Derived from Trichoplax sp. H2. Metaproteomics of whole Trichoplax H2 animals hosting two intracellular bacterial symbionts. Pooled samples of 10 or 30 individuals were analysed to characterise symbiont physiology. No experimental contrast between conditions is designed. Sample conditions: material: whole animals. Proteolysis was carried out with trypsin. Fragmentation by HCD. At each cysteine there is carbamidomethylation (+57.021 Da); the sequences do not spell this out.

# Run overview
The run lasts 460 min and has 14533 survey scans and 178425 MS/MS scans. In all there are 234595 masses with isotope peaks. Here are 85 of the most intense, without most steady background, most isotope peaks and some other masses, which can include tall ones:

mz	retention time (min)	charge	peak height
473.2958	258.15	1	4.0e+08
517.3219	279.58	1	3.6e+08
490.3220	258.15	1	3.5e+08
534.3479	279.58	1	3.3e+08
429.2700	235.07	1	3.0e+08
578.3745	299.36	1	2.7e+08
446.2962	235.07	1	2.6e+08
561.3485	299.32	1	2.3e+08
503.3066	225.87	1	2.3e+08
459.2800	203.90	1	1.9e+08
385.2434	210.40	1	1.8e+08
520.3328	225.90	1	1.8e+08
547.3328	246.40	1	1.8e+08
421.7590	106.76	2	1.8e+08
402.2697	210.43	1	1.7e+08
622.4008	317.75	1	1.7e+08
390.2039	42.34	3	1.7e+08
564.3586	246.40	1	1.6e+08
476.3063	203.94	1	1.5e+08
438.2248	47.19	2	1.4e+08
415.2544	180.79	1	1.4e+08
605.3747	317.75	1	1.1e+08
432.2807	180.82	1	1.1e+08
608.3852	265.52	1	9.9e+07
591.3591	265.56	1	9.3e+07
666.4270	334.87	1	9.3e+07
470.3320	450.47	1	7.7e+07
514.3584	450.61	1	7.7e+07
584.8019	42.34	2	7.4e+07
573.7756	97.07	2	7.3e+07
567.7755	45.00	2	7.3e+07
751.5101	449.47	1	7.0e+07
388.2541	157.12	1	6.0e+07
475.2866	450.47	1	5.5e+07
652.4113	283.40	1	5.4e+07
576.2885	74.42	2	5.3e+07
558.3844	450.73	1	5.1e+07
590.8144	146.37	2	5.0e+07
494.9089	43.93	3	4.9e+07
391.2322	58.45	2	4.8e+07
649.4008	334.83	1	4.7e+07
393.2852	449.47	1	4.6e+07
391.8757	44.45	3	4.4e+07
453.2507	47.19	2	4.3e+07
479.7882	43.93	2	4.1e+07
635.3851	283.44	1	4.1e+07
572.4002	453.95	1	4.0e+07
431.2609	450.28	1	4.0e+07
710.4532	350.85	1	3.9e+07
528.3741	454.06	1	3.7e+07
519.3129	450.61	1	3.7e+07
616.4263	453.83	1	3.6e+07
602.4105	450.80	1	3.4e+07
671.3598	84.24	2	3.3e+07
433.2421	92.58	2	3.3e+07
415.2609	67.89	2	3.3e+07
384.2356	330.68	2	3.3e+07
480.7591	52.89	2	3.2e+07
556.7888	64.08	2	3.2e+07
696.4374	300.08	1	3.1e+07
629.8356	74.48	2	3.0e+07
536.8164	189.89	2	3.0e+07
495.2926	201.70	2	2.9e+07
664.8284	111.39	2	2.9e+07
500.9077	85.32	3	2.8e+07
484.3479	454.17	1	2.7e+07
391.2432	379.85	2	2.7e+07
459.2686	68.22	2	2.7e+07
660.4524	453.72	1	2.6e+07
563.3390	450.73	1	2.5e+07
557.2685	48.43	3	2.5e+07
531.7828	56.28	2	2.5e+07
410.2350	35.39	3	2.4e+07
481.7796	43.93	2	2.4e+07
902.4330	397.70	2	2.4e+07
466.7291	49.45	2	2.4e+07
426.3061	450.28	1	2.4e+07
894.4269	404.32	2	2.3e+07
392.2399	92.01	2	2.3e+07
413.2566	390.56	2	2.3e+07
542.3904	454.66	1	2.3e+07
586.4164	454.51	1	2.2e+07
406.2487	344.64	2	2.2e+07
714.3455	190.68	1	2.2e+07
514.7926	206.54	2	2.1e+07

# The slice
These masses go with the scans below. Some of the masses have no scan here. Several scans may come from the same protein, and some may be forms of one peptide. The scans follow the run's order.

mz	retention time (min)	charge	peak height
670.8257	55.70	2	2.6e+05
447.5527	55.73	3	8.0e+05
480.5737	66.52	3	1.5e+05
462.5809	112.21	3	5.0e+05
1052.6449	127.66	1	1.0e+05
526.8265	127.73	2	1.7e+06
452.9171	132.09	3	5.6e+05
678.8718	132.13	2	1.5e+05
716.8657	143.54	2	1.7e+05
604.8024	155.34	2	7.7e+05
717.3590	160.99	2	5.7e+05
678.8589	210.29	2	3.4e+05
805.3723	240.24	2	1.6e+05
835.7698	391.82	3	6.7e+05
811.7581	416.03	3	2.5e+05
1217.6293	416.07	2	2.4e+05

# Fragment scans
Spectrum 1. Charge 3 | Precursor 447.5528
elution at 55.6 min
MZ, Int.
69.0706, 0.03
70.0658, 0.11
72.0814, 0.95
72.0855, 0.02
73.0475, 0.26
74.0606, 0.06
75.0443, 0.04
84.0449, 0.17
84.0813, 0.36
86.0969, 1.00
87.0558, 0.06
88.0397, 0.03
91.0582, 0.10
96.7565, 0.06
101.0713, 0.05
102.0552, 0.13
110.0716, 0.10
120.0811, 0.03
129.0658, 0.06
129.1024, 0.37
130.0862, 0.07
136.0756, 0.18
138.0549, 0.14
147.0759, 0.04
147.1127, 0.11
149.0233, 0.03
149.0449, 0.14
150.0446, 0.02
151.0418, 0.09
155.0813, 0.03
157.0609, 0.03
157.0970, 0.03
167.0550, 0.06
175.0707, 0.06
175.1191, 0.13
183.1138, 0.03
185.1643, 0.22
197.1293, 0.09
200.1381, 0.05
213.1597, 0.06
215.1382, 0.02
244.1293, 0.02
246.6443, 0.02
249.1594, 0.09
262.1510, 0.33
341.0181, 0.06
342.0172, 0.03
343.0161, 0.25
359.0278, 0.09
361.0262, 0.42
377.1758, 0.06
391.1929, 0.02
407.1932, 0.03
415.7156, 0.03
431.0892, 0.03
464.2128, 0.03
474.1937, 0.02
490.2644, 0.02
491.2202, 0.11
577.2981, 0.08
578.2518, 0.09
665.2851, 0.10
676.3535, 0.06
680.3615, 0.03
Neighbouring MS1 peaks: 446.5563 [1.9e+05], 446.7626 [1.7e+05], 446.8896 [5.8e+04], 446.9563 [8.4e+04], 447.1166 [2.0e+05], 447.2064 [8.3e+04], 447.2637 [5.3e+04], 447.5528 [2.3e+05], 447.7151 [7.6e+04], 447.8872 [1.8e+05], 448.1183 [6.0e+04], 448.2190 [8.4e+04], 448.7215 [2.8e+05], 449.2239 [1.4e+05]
Ranked matches:
1. DKYIGVSSNDSR | confident, 99%
Source protein: ENTH domain-containing protein (TRIADDRAFT_28370, B3S2W7, Trichoplax adhaerens)
Explained peaks:
- y1, 175.1191
- y2, 262.1510
- y3, 377.1758
- y4, 491.2202
- y5, 578.2518
- y6, 665.2851
- b2, 244.1293
- b3, 407.1932
- b5, 577.2981
- y4-NH3, 474.1937
- a1, 88.0397
- internal GV-CO, 129.1024
- internal SS-CO, 147.0759
- internal SS-H2O, 157.0609
- internal GV, 157.0970
- internal SS, 175.0707
- immonium V, 72.0814
- immonium K-NH3, 84.0813
- immonium L/I, 86.0969
- immonium N, 87.0558
- immonium Y, 136.0756

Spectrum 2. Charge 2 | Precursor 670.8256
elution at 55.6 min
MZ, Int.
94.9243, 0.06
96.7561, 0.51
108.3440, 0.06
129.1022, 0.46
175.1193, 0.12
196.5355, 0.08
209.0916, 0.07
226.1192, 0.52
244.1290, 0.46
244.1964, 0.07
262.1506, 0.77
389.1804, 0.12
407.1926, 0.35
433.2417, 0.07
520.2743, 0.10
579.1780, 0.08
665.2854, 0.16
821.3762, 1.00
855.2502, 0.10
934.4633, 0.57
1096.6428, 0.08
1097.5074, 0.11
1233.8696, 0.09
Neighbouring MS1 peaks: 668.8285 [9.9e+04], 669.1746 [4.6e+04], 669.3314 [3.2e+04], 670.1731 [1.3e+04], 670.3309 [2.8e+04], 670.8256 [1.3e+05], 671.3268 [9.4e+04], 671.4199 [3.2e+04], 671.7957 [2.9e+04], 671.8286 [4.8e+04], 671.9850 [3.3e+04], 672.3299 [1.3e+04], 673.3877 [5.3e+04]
The same neutral mass as scan 1, at another charge and at about the same time. The peaks in common include that scan's b2, b3, y1, y2 and y6.
Ranked matches:
1. DKYIGVSSNDSR | confident, 99%
Source protein: ENTH domain-containing protein (TRIADDRAFT_28370, B3S2W7, Trichoplax adhaerens)
Explained peaks:
- y1, 175.1193
- y2, 262.1506
- y6, 665.2854
- y8, 821.3762
- y9, 934.4633
- b2, 244.1290
- b3, 407.1926
- b4, 520.2743
- b2-H2O, 226.1192
- b3-H2O, 389.1804
- internal YIGV, 433.2417

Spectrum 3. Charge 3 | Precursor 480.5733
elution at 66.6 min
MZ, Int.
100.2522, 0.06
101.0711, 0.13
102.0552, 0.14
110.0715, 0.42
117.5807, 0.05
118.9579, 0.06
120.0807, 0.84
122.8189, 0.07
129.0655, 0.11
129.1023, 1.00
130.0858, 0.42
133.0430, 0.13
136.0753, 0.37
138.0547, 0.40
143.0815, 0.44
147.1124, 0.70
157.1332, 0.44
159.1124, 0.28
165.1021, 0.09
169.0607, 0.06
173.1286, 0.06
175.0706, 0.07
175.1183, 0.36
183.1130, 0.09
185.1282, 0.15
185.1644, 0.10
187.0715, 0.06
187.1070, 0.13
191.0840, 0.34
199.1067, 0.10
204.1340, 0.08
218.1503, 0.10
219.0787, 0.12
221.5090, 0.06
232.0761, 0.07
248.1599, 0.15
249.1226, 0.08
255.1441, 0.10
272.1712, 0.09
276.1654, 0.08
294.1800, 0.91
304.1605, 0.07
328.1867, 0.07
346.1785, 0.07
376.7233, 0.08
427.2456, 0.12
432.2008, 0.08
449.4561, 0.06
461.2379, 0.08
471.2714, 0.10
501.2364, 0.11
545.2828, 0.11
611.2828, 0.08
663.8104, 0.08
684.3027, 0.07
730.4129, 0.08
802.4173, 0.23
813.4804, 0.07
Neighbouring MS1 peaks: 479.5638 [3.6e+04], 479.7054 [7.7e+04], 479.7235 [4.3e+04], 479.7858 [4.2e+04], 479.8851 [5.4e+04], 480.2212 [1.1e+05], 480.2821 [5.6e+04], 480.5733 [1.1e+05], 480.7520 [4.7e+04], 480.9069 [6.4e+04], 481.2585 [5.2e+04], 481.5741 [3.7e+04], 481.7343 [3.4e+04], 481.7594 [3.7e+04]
Ranked matches:
1. LADSNHGTVICPR | confident, 99%
Source protein: E3 ubiquitin-protein transferase MAEA (TRIADDRAFT_32981, B3SBV8, Trichoplax adhaerens)
Explained peaks:
- y1, 175.1183
- y2, 272.1712
- y3, 432.2008
- y4, 545.2828
- y7, 802.4173
- y12++, 663.8104
- b2, 185.1282
- b5, 501.2364
- y2-NH3, 255.1441
- y8-H2O++, 461.2379
- a2, 157.1332
- immonium H, 110.0715
- immonium C(cam), 133.0430

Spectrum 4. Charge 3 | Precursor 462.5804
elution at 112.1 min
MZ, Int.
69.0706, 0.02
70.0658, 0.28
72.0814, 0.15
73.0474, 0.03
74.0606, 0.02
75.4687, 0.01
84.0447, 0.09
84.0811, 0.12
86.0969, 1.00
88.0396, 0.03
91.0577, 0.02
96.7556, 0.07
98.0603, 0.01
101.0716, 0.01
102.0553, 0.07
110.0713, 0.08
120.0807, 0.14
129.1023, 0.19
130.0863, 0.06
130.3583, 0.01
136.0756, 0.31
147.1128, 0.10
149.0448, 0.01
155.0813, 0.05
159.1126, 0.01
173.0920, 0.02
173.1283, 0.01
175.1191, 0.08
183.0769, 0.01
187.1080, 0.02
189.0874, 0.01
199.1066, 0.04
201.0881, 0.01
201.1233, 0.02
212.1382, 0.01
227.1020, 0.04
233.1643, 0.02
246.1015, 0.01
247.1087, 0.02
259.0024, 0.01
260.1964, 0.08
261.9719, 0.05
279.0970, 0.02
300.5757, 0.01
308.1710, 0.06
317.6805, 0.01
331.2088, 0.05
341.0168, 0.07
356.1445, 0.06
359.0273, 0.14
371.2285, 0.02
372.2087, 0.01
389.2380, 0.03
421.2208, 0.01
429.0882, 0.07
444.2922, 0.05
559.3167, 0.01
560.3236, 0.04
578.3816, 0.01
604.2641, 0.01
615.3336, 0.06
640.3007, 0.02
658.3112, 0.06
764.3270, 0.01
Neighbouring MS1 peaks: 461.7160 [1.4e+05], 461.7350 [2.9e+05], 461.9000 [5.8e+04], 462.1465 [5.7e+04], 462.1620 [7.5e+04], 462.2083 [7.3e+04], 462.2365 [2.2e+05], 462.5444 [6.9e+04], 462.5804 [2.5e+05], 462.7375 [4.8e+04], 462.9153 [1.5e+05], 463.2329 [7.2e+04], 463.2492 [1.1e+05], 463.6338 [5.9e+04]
Ranked matches:
1. LDRDGTLPEELK | probable, 90%
Source protein: Lipoxygenase domain-containing protein (TRIADDRAFT_50085, B3RT70, Trichoplax adhaerens)
Explained peaks:
- y1, 147.1128
- y1++, 74.0606
- y2, 260.1964
- y3, 389.2380
- y5, 615.3336
- y5++, 308.1710
- b6, 658.3112
- y1-H2O, 129.1023
- y1-NH3, 130.0863
- y3-H2O, 371.2285
- y3-NH3, 372.2087
- b6-H2O, 640.3007
- a2, 201.1233
- internal PE-CO, 199.1066
- internal PE, 227.1020
- internal PEE, 356.1445
- immonium P, 70.0658
- immonium E-H2O, 84.0447
- immonium K-NH3, 84.0811
- immonium L/I, 86.0969
- immonium D, 88.0396
- immonium E, 102.0553

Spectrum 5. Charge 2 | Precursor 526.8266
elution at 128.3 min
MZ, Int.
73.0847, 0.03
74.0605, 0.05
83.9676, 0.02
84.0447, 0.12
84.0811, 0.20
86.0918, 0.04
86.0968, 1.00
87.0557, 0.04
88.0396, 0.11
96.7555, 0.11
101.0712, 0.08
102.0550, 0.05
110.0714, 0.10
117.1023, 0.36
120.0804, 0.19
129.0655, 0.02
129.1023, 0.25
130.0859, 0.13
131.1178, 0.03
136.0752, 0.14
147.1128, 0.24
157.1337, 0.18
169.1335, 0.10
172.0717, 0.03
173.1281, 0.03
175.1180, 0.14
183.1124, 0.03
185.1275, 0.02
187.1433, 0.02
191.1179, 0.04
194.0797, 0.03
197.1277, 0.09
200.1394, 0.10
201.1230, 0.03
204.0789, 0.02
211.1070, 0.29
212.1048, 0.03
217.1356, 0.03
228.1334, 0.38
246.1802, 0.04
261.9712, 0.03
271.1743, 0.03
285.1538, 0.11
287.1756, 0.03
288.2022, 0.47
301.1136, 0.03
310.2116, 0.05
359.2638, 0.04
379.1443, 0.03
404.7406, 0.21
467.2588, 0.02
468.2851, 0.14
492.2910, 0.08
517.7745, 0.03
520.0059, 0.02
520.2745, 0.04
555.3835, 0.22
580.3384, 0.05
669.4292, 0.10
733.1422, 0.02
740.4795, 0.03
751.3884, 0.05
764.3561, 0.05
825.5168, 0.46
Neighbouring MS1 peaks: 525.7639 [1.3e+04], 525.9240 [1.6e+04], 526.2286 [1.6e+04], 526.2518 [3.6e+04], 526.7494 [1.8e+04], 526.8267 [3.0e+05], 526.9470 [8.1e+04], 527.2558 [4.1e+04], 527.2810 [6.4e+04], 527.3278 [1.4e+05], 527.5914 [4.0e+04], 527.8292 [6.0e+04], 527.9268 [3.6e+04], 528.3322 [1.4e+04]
Ranked matches:
1. VQGVNPVLVK | confident, 99%
Source protein: Lipoxygenase domain-containing protein (TRIADDRAFT_50085, B3RT70, Trichoplax adhaerens)
Explained peaks:
- y1, 147.1128
- y2, 246.1802
- y3, 359.2638
- y5, 555.3835
- y6, 669.4292
- y8, 825.5168
- b2, 228.1334
- b3, 285.1538
- y1-H2O, 129.1023
- y1-NH3, 130.0859
- b2-NH3, 211.1070
- a2, 200.1394
- internal PV-CO, 169.1335
- internal PV, 197.1277
- internal PVL, 310.2116
- immonium Q-NH3, 84.0447
- immonium K-NH3, 84.0811
- immonium L/I, 86.0968
- immonium N, 87.0557
- immonium Q, 101.0712

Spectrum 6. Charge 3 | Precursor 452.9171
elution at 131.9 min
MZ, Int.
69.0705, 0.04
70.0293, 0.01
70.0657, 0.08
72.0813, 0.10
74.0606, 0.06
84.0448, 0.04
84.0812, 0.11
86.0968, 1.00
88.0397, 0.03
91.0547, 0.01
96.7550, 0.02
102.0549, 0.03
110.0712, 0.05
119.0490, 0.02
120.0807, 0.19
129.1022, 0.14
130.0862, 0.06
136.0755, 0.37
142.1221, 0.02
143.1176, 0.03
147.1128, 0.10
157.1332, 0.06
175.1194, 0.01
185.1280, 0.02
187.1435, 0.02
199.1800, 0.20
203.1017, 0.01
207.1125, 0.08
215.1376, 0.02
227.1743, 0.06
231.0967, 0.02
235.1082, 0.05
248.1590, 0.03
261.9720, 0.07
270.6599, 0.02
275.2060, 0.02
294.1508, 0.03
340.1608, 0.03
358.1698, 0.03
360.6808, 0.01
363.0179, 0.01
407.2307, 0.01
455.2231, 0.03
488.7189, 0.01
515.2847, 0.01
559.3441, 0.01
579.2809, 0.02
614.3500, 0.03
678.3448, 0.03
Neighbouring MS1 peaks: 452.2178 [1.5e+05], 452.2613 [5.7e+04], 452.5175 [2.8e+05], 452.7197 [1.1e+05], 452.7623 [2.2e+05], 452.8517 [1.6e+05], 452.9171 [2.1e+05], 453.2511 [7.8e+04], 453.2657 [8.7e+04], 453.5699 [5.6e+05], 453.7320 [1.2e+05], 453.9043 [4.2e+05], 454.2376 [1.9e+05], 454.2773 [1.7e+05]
Ranked matches:
1. NKDPITEADIIK | probable, 90%
Source protein: Lipoxygenase domain-containing protein (TRIADDRAFT_50085, B3RT70, Trichoplax adhaerens)
Explained peaks:
- y1, 147.1128
- y1++, 74.0606
- y3++, 187.1435
- y5, 559.3441
- b3, 358.1698
- b4, 455.2231
- y1-H2O, 129.1022
- y1-NH3, 130.0862
- b3-H2O, 340.1608
- internal II-CO, 199.1800
- internal TE-CO, 203.1017
- internal IT, 215.1376
- internal II, 227.1743
- internal TE, 231.0967
- immonium P, 70.0657
- immonium E-H2O, 84.0448
- immonium K-NH3, 84.0812
- immonium L/I, 86.0968
- immonium D, 88.0397
- immonium E, 102.0549

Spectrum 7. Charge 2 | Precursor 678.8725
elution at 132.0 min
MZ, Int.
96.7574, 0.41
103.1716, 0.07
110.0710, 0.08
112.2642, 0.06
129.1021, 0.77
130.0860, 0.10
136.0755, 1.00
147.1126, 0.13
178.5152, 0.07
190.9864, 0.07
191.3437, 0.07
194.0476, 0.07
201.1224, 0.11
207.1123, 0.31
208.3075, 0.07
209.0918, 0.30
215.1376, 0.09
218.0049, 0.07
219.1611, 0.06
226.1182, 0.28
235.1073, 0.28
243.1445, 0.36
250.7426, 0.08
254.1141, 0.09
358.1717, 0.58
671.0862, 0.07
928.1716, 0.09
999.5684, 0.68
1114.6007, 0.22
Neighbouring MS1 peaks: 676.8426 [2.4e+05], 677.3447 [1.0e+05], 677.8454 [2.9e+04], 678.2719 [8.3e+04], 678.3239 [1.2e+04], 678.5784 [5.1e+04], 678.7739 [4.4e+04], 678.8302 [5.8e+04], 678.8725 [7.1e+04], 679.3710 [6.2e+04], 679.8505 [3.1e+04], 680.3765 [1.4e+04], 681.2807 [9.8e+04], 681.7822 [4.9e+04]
Ranked matches:
1. NKDPITEADIIK | probable, 90%
Source protein: Lipoxygenase domain-containing protein (TRIADDRAFT_50085, B3RT70, Trichoplax adhaerens)
Explained peaks:
- y1, 147.1126
- y9, 999.5684
- y10, 1114.6007
- b2, 243.1445
- b3, 358.1717
- y1-H2O, 129.1021
- y1-NH3, 130.0860
- b2-NH3, 226.1182

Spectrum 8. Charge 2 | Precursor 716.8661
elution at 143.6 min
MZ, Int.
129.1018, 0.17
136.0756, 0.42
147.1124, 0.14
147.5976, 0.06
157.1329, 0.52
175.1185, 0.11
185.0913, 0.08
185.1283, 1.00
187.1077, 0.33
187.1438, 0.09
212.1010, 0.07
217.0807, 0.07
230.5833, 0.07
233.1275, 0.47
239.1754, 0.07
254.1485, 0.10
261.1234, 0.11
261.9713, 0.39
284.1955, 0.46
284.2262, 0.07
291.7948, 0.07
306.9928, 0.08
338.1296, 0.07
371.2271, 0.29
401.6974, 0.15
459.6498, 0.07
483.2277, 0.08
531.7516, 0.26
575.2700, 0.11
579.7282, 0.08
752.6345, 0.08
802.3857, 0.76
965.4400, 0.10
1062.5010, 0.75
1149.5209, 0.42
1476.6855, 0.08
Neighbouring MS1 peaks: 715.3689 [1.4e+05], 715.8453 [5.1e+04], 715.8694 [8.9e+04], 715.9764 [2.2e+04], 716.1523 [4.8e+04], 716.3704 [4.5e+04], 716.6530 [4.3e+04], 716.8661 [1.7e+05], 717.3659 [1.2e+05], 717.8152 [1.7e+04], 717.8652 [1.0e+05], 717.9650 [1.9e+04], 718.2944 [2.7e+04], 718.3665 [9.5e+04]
Ranked matches:
1. ALVSPYPNGCNIK | confident, 99%
Source protein: Lipoxygenase domain-containing protein (TRIADDRAFT_50085, B3RT70, Trichoplax adhaerens)
Explained peaks:
- y1, 147.1124
- y7, 802.3857
- y7++, 401.6974
- y8, 965.4400
- y8++, 483.2277
- y9, 1062.5010
- y9++, 531.7516
- y10, 1149.5209
- y10++, 575.2700
- b2, 185.1283
- b3, 284.1955
- b4, 371.2271
- y1-H2O, 129.1018
- a2, 157.1329
- internal SP, 185.0913
- internal VS, 187.1077
- internal PN, 212.1010
- internal PY-CO, 233.1275
- internal PY, 261.1234
- immonium Y, 136.0756

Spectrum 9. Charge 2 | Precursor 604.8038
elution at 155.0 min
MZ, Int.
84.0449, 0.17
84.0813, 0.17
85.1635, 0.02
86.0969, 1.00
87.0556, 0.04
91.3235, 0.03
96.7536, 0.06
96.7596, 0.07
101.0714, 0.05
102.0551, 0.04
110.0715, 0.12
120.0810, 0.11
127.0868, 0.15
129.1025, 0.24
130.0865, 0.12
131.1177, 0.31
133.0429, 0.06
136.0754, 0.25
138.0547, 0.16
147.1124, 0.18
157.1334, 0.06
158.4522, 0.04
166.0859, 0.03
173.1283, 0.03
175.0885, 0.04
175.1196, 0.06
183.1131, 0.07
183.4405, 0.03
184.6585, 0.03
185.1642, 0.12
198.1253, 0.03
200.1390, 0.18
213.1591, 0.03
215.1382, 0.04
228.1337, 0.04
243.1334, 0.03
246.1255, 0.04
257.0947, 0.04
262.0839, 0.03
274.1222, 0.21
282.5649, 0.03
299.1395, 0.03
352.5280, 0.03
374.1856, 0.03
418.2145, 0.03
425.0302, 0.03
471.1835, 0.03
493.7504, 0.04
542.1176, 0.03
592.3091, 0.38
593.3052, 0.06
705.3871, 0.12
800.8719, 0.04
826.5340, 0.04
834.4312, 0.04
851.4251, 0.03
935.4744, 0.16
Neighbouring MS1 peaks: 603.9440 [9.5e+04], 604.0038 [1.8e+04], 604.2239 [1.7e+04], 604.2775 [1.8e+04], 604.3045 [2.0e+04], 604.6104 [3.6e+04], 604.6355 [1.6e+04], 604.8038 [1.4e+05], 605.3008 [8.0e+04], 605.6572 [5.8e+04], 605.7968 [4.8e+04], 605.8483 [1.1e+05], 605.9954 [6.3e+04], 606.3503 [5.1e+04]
Ranked matches:
1. LCTEIPSNFK | confident, 99%
Source protein: Lipoxygenase domain-containing protein (TRIADDRAFT_50085, B3RT70, Trichoplax adhaerens)
Explained peaks:
- y1, 147.1124
- y5, 592.3091
- y6, 705.3871
- y7, 834.4312
- y8, 935.4744
- b2, 274.1222
- y1-H2O, 129.1025
- y1-NH3, 130.0865
- a2, 246.1255
- internal EI-CO, 215.1382
- internal EI, 243.1334
- internal CT, 262.0839
- immonium E-H2O, 84.0449
- immonium K-NH3, 84.0813
- immonium L/I, 86.0969
- immonium N, 87.0556
- immonium E, 102.0551
- immonium F, 120.0810
- immonium C(cam), 133.0429

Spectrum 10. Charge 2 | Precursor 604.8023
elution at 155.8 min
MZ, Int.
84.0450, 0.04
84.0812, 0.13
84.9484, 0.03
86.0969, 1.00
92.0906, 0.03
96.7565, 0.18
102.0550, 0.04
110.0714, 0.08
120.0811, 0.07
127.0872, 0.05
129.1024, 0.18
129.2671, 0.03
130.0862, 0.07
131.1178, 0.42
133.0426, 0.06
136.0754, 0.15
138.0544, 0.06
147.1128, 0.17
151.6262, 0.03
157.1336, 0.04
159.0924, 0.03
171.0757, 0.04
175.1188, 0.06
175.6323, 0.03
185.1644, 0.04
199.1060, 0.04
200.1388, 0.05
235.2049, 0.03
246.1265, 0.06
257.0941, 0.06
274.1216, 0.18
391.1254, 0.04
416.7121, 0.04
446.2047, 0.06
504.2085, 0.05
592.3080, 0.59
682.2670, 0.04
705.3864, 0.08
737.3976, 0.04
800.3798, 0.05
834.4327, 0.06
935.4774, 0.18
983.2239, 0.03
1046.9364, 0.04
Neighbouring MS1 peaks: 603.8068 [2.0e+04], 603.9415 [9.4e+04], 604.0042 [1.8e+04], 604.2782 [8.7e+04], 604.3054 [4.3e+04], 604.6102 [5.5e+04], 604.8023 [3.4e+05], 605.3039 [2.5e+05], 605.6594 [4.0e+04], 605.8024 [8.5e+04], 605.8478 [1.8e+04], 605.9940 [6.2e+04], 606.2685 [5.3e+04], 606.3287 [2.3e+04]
The same precursor as scan 9. Shared peaks include scan 9's b2, y1, y5, y6, y7 and y8.
Ranked matches:
1. LCTEIPSNFK | confident, 99%
Source protein: Lipoxygenase domain-containing protein (TRIADDRAFT_50085, B3RT70, Trichoplax adhaerens)
Explained peaks:
- y1, 147.1128
- y5, 592.3080
- y6, 705.3864
- y7, 834.4327
- y8, 935.4774
- b2, 274.1216
- b4, 504.2085
- y1-H2O, 129.1024
- y1-NH3, 130.0862
- a2, 246.1265
- internal CTE, 391.1254
- internal PSNF, 446.2047
- immonium E-H2O, 84.0450
- immonium K-NH3, 84.0812
- immonium L/I, 86.0969
- immonium E, 102.0550
- immonium F, 120.0811
- immonium C(cam), 133.0426

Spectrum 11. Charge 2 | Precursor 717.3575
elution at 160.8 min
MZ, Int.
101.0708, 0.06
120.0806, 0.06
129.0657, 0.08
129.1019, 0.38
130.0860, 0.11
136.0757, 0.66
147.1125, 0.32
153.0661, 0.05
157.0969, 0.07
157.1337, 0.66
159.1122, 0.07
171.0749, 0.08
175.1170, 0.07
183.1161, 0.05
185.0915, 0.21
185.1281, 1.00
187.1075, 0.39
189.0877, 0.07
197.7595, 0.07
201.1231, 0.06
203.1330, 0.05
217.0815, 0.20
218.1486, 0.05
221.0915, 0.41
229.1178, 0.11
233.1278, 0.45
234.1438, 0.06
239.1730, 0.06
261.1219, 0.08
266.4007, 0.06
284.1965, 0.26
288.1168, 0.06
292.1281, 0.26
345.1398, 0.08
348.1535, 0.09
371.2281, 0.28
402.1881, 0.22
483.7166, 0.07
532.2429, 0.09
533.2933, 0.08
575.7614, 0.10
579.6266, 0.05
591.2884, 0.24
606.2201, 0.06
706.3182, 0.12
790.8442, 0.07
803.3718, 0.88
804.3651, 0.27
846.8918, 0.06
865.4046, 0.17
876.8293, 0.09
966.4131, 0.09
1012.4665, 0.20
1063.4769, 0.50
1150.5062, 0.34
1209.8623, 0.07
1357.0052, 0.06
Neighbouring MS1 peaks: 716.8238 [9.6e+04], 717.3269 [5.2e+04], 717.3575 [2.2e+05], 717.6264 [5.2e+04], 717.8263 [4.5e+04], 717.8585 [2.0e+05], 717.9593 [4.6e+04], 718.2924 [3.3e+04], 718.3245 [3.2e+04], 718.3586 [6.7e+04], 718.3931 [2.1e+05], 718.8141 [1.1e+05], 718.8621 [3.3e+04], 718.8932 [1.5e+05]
Compared with scan 8, the neutral mass is about 0.98 Da heavier. Recurring here: scan 8's b2, b3, b4 and y1. Moved by the same mass, divided by the ion's charge: scan 8's y7 to 803.3718, y7++ to 402.1881, y8++ to 483.7166, y9 to 1063.4769, y9++ to 532.2429.
Ranked matches:
1. ALVSPYPN(+0.98)GCNIK | confident, 99%
Source protein: Lipoxygenase domain-containing protein (TRIADDRAFT_50085, B3RT70, Trichoplax adhaerens)
Explained peaks:
- y1, 147.1125
- y5, 591.2884
- y6, 706.3182
- y7, 803.3718
- y7++, 402.1881
- y8++, 483.7166
- y9, 1063.4769
- y9++, 532.2429
- y10, 1150.5062
- y10++, 575.7614
- b2, 185.1281
- b3, 284.1965
- b4, 371.2281
- y1-H2O, 129.1019
- y1-NH3, 130.0860
- a2, 157.1337
- internal SP-CO, 157.0969
- internal VS-CO, 159.1122
- internal SP, 185.0915
- internal VS, 187.1075
- internal PY-CO, 233.1278
- internal PY, 261.1219
- internal SPY, 348.1535
- immonium Y, 136.0757

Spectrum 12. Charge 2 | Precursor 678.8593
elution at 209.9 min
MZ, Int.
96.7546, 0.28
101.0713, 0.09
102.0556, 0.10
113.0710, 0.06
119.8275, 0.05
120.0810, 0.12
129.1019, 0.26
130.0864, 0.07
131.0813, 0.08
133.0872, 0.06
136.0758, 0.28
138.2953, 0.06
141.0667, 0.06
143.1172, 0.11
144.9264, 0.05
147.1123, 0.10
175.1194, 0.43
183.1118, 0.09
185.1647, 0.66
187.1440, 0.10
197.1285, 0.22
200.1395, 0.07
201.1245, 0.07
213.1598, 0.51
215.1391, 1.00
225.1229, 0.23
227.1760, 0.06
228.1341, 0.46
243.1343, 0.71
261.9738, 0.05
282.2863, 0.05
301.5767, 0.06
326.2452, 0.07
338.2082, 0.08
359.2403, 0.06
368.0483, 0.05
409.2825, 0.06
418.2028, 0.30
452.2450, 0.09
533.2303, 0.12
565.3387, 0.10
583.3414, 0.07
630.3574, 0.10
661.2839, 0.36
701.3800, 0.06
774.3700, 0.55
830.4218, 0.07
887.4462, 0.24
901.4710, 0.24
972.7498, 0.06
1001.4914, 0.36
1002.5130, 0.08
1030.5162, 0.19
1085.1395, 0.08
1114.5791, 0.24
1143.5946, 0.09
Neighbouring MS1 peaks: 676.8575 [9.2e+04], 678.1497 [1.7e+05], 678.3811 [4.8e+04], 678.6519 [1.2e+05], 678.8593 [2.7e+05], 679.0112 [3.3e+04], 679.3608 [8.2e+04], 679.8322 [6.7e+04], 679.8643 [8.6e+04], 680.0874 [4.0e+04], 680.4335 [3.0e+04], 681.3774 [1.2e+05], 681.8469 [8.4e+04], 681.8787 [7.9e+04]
Ranked matches:
1. EIINLLQDNER | confident, 99%
Source protein: ENTH domain-containing protein (TRIADDRAFT_28370, B3S2W7, Trichoplax adhaerens)
Explained peaks:
- y1, 175.1194
- y3, 418.2028
- y4, 533.2303
- y5, 661.2839
- y6, 774.3700
- y7, 887.4462
- y8, 1001.4914
- y9, 1114.5791
- b2, 243.1343
- b5, 583.3414
- b2-H2O, 225.1229
- b3-H2O, 338.2082
- b4-H2O, 452.2450
- b5-H2O, 565.3387
- a1, 102.0556
- a2, 215.1391
- internal IN-CO, 200.1395
- internal II, 227.1760
- internal IN, 228.1341
- immonium Q, 101.0713
Likely also present: VILEAEAAAEAIR, charge 2, m/z 678.38; its peaks: b2 213.1598, y3 359.2403, y6 630.3574, y9 901.4710, y10 1030.5162, y11 1143.5946

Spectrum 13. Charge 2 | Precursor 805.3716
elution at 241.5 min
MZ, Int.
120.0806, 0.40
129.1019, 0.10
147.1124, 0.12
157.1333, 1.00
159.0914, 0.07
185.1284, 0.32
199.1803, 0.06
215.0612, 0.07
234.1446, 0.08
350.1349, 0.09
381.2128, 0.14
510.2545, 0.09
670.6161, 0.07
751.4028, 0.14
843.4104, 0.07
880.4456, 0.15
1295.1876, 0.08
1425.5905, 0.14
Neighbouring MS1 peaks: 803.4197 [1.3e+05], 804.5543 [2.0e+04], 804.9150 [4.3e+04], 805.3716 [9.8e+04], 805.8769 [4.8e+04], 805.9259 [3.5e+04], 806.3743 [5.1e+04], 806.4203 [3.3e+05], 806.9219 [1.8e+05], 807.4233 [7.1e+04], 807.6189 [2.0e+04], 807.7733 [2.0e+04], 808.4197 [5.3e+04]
Ranked matches:
1. AIEDDWELQEFSK | confident, 99%
Source protein: Lipoxygenase domain-containing protein (TRIADDRAFT_50085, B3RT70, Trichoplax adhaerens)
Explained peaks:
- y1, 147.1124
- y2, 234.1446
- y3, 381.2128
- y4, 510.2545
- y6, 751.4028
- y7, 880.4456
- b2, 185.1284
- y1-H2O, 129.1019
- a2, 157.1333
- immonium F, 120.0806
- immonium W, 159.0914

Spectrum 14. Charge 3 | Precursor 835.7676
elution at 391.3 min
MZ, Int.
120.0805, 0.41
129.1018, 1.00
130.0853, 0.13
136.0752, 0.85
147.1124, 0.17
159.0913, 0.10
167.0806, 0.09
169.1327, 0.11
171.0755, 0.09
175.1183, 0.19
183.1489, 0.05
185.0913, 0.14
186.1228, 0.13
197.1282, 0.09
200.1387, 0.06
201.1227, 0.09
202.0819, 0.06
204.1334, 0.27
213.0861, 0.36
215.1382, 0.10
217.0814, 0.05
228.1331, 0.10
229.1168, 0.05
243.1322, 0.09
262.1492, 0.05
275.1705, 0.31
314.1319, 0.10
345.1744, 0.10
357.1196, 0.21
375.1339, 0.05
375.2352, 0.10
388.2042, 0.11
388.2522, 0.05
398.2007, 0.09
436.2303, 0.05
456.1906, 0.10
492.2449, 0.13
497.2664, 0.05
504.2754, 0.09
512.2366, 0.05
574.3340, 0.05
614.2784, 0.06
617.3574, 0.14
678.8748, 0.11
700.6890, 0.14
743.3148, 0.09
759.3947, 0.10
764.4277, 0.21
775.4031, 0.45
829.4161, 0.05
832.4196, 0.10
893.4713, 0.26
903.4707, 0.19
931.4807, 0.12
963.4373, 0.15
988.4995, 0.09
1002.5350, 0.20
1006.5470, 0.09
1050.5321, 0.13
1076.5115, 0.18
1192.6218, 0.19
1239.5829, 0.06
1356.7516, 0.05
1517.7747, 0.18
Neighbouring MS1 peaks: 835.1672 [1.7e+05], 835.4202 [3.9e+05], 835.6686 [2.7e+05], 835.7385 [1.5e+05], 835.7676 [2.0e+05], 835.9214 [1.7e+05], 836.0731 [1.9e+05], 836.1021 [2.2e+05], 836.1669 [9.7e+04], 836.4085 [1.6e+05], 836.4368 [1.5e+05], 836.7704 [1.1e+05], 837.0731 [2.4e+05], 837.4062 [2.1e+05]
Ranked matches:
1. TDKFPVSNVPDLGEIEFIELSR | confident, 99%
Source protein: Lipoxygenase domain-containing protein (TRIADDRAFT_50085, B3RT70, Trichoplax adhaerens)
Explained peaks:
- y1, 175.1183
- y2, 262.1492
- y3, 375.2352
- y4, 504.2754
- y5, 617.3574
- y6, 764.4277
- y7, 893.4713
- y8, 1006.5470
- y10, 1192.6218
- y13, 1517.7747
- y13++, 759.3947
- b2, 217.0814
- b3, 345.1744
- b4, 492.2449
- b7, 775.4031
- b7++, 388.2042
- b9, 988.4995
- internal PVSN, 398.2007
- internal PVSNV, 497.2664
- internal PDLGE, 512.2366
- immonium F, 120.0805

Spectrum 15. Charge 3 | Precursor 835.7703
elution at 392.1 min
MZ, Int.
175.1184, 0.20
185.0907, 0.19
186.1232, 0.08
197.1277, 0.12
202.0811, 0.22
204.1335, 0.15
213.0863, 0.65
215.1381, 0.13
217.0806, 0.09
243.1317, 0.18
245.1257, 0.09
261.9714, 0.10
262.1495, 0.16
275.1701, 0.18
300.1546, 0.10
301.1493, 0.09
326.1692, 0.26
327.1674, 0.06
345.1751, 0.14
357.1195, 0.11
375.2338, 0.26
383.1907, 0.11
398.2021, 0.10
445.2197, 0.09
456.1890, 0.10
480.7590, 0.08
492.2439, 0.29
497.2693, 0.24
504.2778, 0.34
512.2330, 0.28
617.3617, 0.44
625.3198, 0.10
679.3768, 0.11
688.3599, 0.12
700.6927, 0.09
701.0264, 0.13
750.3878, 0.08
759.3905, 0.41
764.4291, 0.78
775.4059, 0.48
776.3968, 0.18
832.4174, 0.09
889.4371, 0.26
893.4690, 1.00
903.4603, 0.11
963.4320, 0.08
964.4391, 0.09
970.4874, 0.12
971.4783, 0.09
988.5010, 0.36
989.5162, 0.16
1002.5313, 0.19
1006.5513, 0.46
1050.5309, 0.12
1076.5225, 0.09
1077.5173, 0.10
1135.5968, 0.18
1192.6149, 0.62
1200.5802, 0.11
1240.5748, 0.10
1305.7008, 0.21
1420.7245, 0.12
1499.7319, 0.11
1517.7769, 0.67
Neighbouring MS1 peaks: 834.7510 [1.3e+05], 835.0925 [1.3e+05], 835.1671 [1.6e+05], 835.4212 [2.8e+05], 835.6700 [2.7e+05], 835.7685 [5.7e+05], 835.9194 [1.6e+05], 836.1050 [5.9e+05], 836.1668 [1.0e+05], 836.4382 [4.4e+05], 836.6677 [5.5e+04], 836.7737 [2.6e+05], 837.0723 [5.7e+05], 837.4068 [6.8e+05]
Same precursor as scan 14. The peaks in common include scan 14's y4, y5, y6, y7, y8, y10, y13 and y13++.
Ranked matches:
1. TDKFPVSNVPDLGEIEFIELSR | confident, 99%
Source protein: Lipoxygenase domain-containing protein (TRIADDRAFT_50085, B3RT70, Trichoplax adhaerens)
Explained peaks:
- y1, 175.1184
- y2, 262.1495
- y3, 375.2338
- y4, 504.2778
- y5, 617.3617
- y6, 764.4291
- y7, 893.4690
- y8, 1006.5513
- y9, 1135.5968
- y10, 1192.6149
- y11, 1305.7008
- y12, 1420.7245
- y13, 1517.7769
- y13++, 759.3905
- b2, 217.0806
- b3, 345.1751
- b4, 492.2439
- b6, 688.3599
- b8, 889.4371
- b8++, 445.2197
- b9, 988.5010
- b11, 1200.5802
- b14, 1499.7319
- y2-NH3, 245.1257
- y8-NH3, 989.5162
- y13-H2O++, 750.3878
- b3-H2O, 327.1674
- b9-H2O, 970.4874
- b9-NH3, 971.4783
- internal PD-CO, 185.0907
- internal PV, 197.1277
- internal SN, 202.0811
- internal PD, 213.0863
- internal EI-CO, 215.1381
- internal EI, 243.1317
- internal LGE, 300.1546
- internal VSN, 301.1493
- internal PDL, 326.1692
- internal PDLG, 383.1907
- internal PVSN, 398.2021
- internal PVSNV, 497.2693
- internal PDLGE, 512.2330
- internal PDLGEI, 625.3198

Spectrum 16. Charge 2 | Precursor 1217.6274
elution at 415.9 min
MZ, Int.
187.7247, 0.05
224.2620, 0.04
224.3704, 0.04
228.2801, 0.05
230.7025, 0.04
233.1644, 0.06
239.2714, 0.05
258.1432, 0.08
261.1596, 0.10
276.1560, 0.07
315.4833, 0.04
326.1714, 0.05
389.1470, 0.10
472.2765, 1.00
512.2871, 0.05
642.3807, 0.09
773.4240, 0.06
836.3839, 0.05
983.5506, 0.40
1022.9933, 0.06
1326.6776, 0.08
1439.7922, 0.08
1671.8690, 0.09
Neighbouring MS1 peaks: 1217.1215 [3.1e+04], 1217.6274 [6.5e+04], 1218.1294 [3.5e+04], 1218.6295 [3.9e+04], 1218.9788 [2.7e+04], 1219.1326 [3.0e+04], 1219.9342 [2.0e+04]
Ranked matches:
1. LFICDLTMLEDVPLMGIPVEK isolated at M+1 | probable, 90%
Source protein: Lipoxygenase domain-containing protein (TRIADDRAFT_50085, B3RT70, Trichoplax adhaerens)
Explained peaks:
- y2, 276.1560
- y4, 472.2765
- y6, 642.3807
- y7, 773.4240
- y9, 983.5506
- y13, 1439.7922
- y15, 1671.8690
- b2, 261.1596
- y2-H2O, 258.1432
- a2, 233.1644
- internal PVE, 326.1714
- internal ICD, 389.1470
- internal PLMGI, 512.2871

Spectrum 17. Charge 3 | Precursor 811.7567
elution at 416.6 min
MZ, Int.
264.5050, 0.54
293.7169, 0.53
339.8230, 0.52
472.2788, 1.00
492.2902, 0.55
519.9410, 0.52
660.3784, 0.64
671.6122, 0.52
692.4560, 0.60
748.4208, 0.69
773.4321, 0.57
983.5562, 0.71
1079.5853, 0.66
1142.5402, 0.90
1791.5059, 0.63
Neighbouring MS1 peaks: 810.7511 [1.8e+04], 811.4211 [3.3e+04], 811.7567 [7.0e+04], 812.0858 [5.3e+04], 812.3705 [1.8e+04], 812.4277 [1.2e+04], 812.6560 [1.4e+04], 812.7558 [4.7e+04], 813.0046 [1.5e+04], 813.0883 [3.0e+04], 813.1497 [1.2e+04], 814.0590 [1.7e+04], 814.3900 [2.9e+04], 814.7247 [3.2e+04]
Ranked matches:
1. LFICDLTMLEDVPLMGIPVEK | possible, 60%
2. something unlisted | possible, 40%
Source protein: Lipoxygenase domain-containing protein (TRIADDRAFT_50085, B3RT70, Trichoplax adhaerens), if the peptide is right
Explained peaks:
- y4, 472.2788
- y7, 773.4321
- y9, 983.5562
- y9++, 492.2902

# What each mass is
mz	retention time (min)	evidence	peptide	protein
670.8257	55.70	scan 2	DKYIGVSSNDSR	ENTH domain-containing protein (B3S2W7)
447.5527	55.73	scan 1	DKYIGVSSNDSR	ENTH domain-containing protein (B3S2W7)
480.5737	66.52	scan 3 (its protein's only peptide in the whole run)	LADSNHGTVICPR	E3 ubiquitin-protein transferase MAEA (B3SBV8) (rests on one peptide)
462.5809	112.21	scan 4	LDRDGTLPEELK	Lipoxygenase domain-containing protein (B3RT70)
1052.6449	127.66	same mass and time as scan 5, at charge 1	VQGVNPVLVK	Lipoxygenase domain-containing protein (B3RT70)
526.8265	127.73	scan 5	VQGVNPVLVK	Lipoxygenase domain-containing protein (B3RT70)
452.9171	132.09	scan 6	NKDPITEADIIK	Lipoxygenase domain-containing protein (B3RT70)
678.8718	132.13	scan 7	NKDPITEADIIK	Lipoxygenase domain-containing protein (B3RT70)
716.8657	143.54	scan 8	ALVSPYPNGCNIK	Lipoxygenase domain-containing protein (B3RT70)
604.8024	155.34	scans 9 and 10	LCTEIPSNFK	Lipoxygenase domain-containing protein (B3RT70)
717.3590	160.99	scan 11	ALVSPYPN(+0.98)GCNIK	Lipoxygenase domain-containing protein (B3RT70)
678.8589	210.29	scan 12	EIINLLQDNER	ENTH domain-containing protein (B3S2W7)
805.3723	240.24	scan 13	AIEDDWELQEFSK	Lipoxygenase domain-containing protein (B3RT70)
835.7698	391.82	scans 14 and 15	TDKFPVSNVPDLGEIEFIELSR	Lipoxygenase domain-containing protein (B3RT70)
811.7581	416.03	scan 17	LFICDLTMLEDVPLMGIPVEK (uncertain)	Lipoxygenase domain-containing protein (B3RT70), if the peptide is right
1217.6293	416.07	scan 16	LFICDLTMLEDVPLMGIPVEK isolated at M+1	Lipoxygenase domain-containing protein (B3RT70)

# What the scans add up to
- Scans 1, 2 and 12: 2 peptides of ENTH domain-containing protein (TRIADDRAFT_28370, B3S2W7, Trichoplax adhaerens). These scans cover residues 118-128 and 141-152 of its 175 residues.
- Scans 4, 5, 6, 7, 8, 9, 10, 11, 13, 14, 15 and 16: 8 peptides of Lipoxygenase domain-containing protein (TRIADDRAFT_50085, B3RT70, Trichoplax adhaerens). These scans cover residues 53-74, 218-237, 261-281, 425-436, 479-504 and 561-572 of its 654 residues. Scan 17 may belong here too.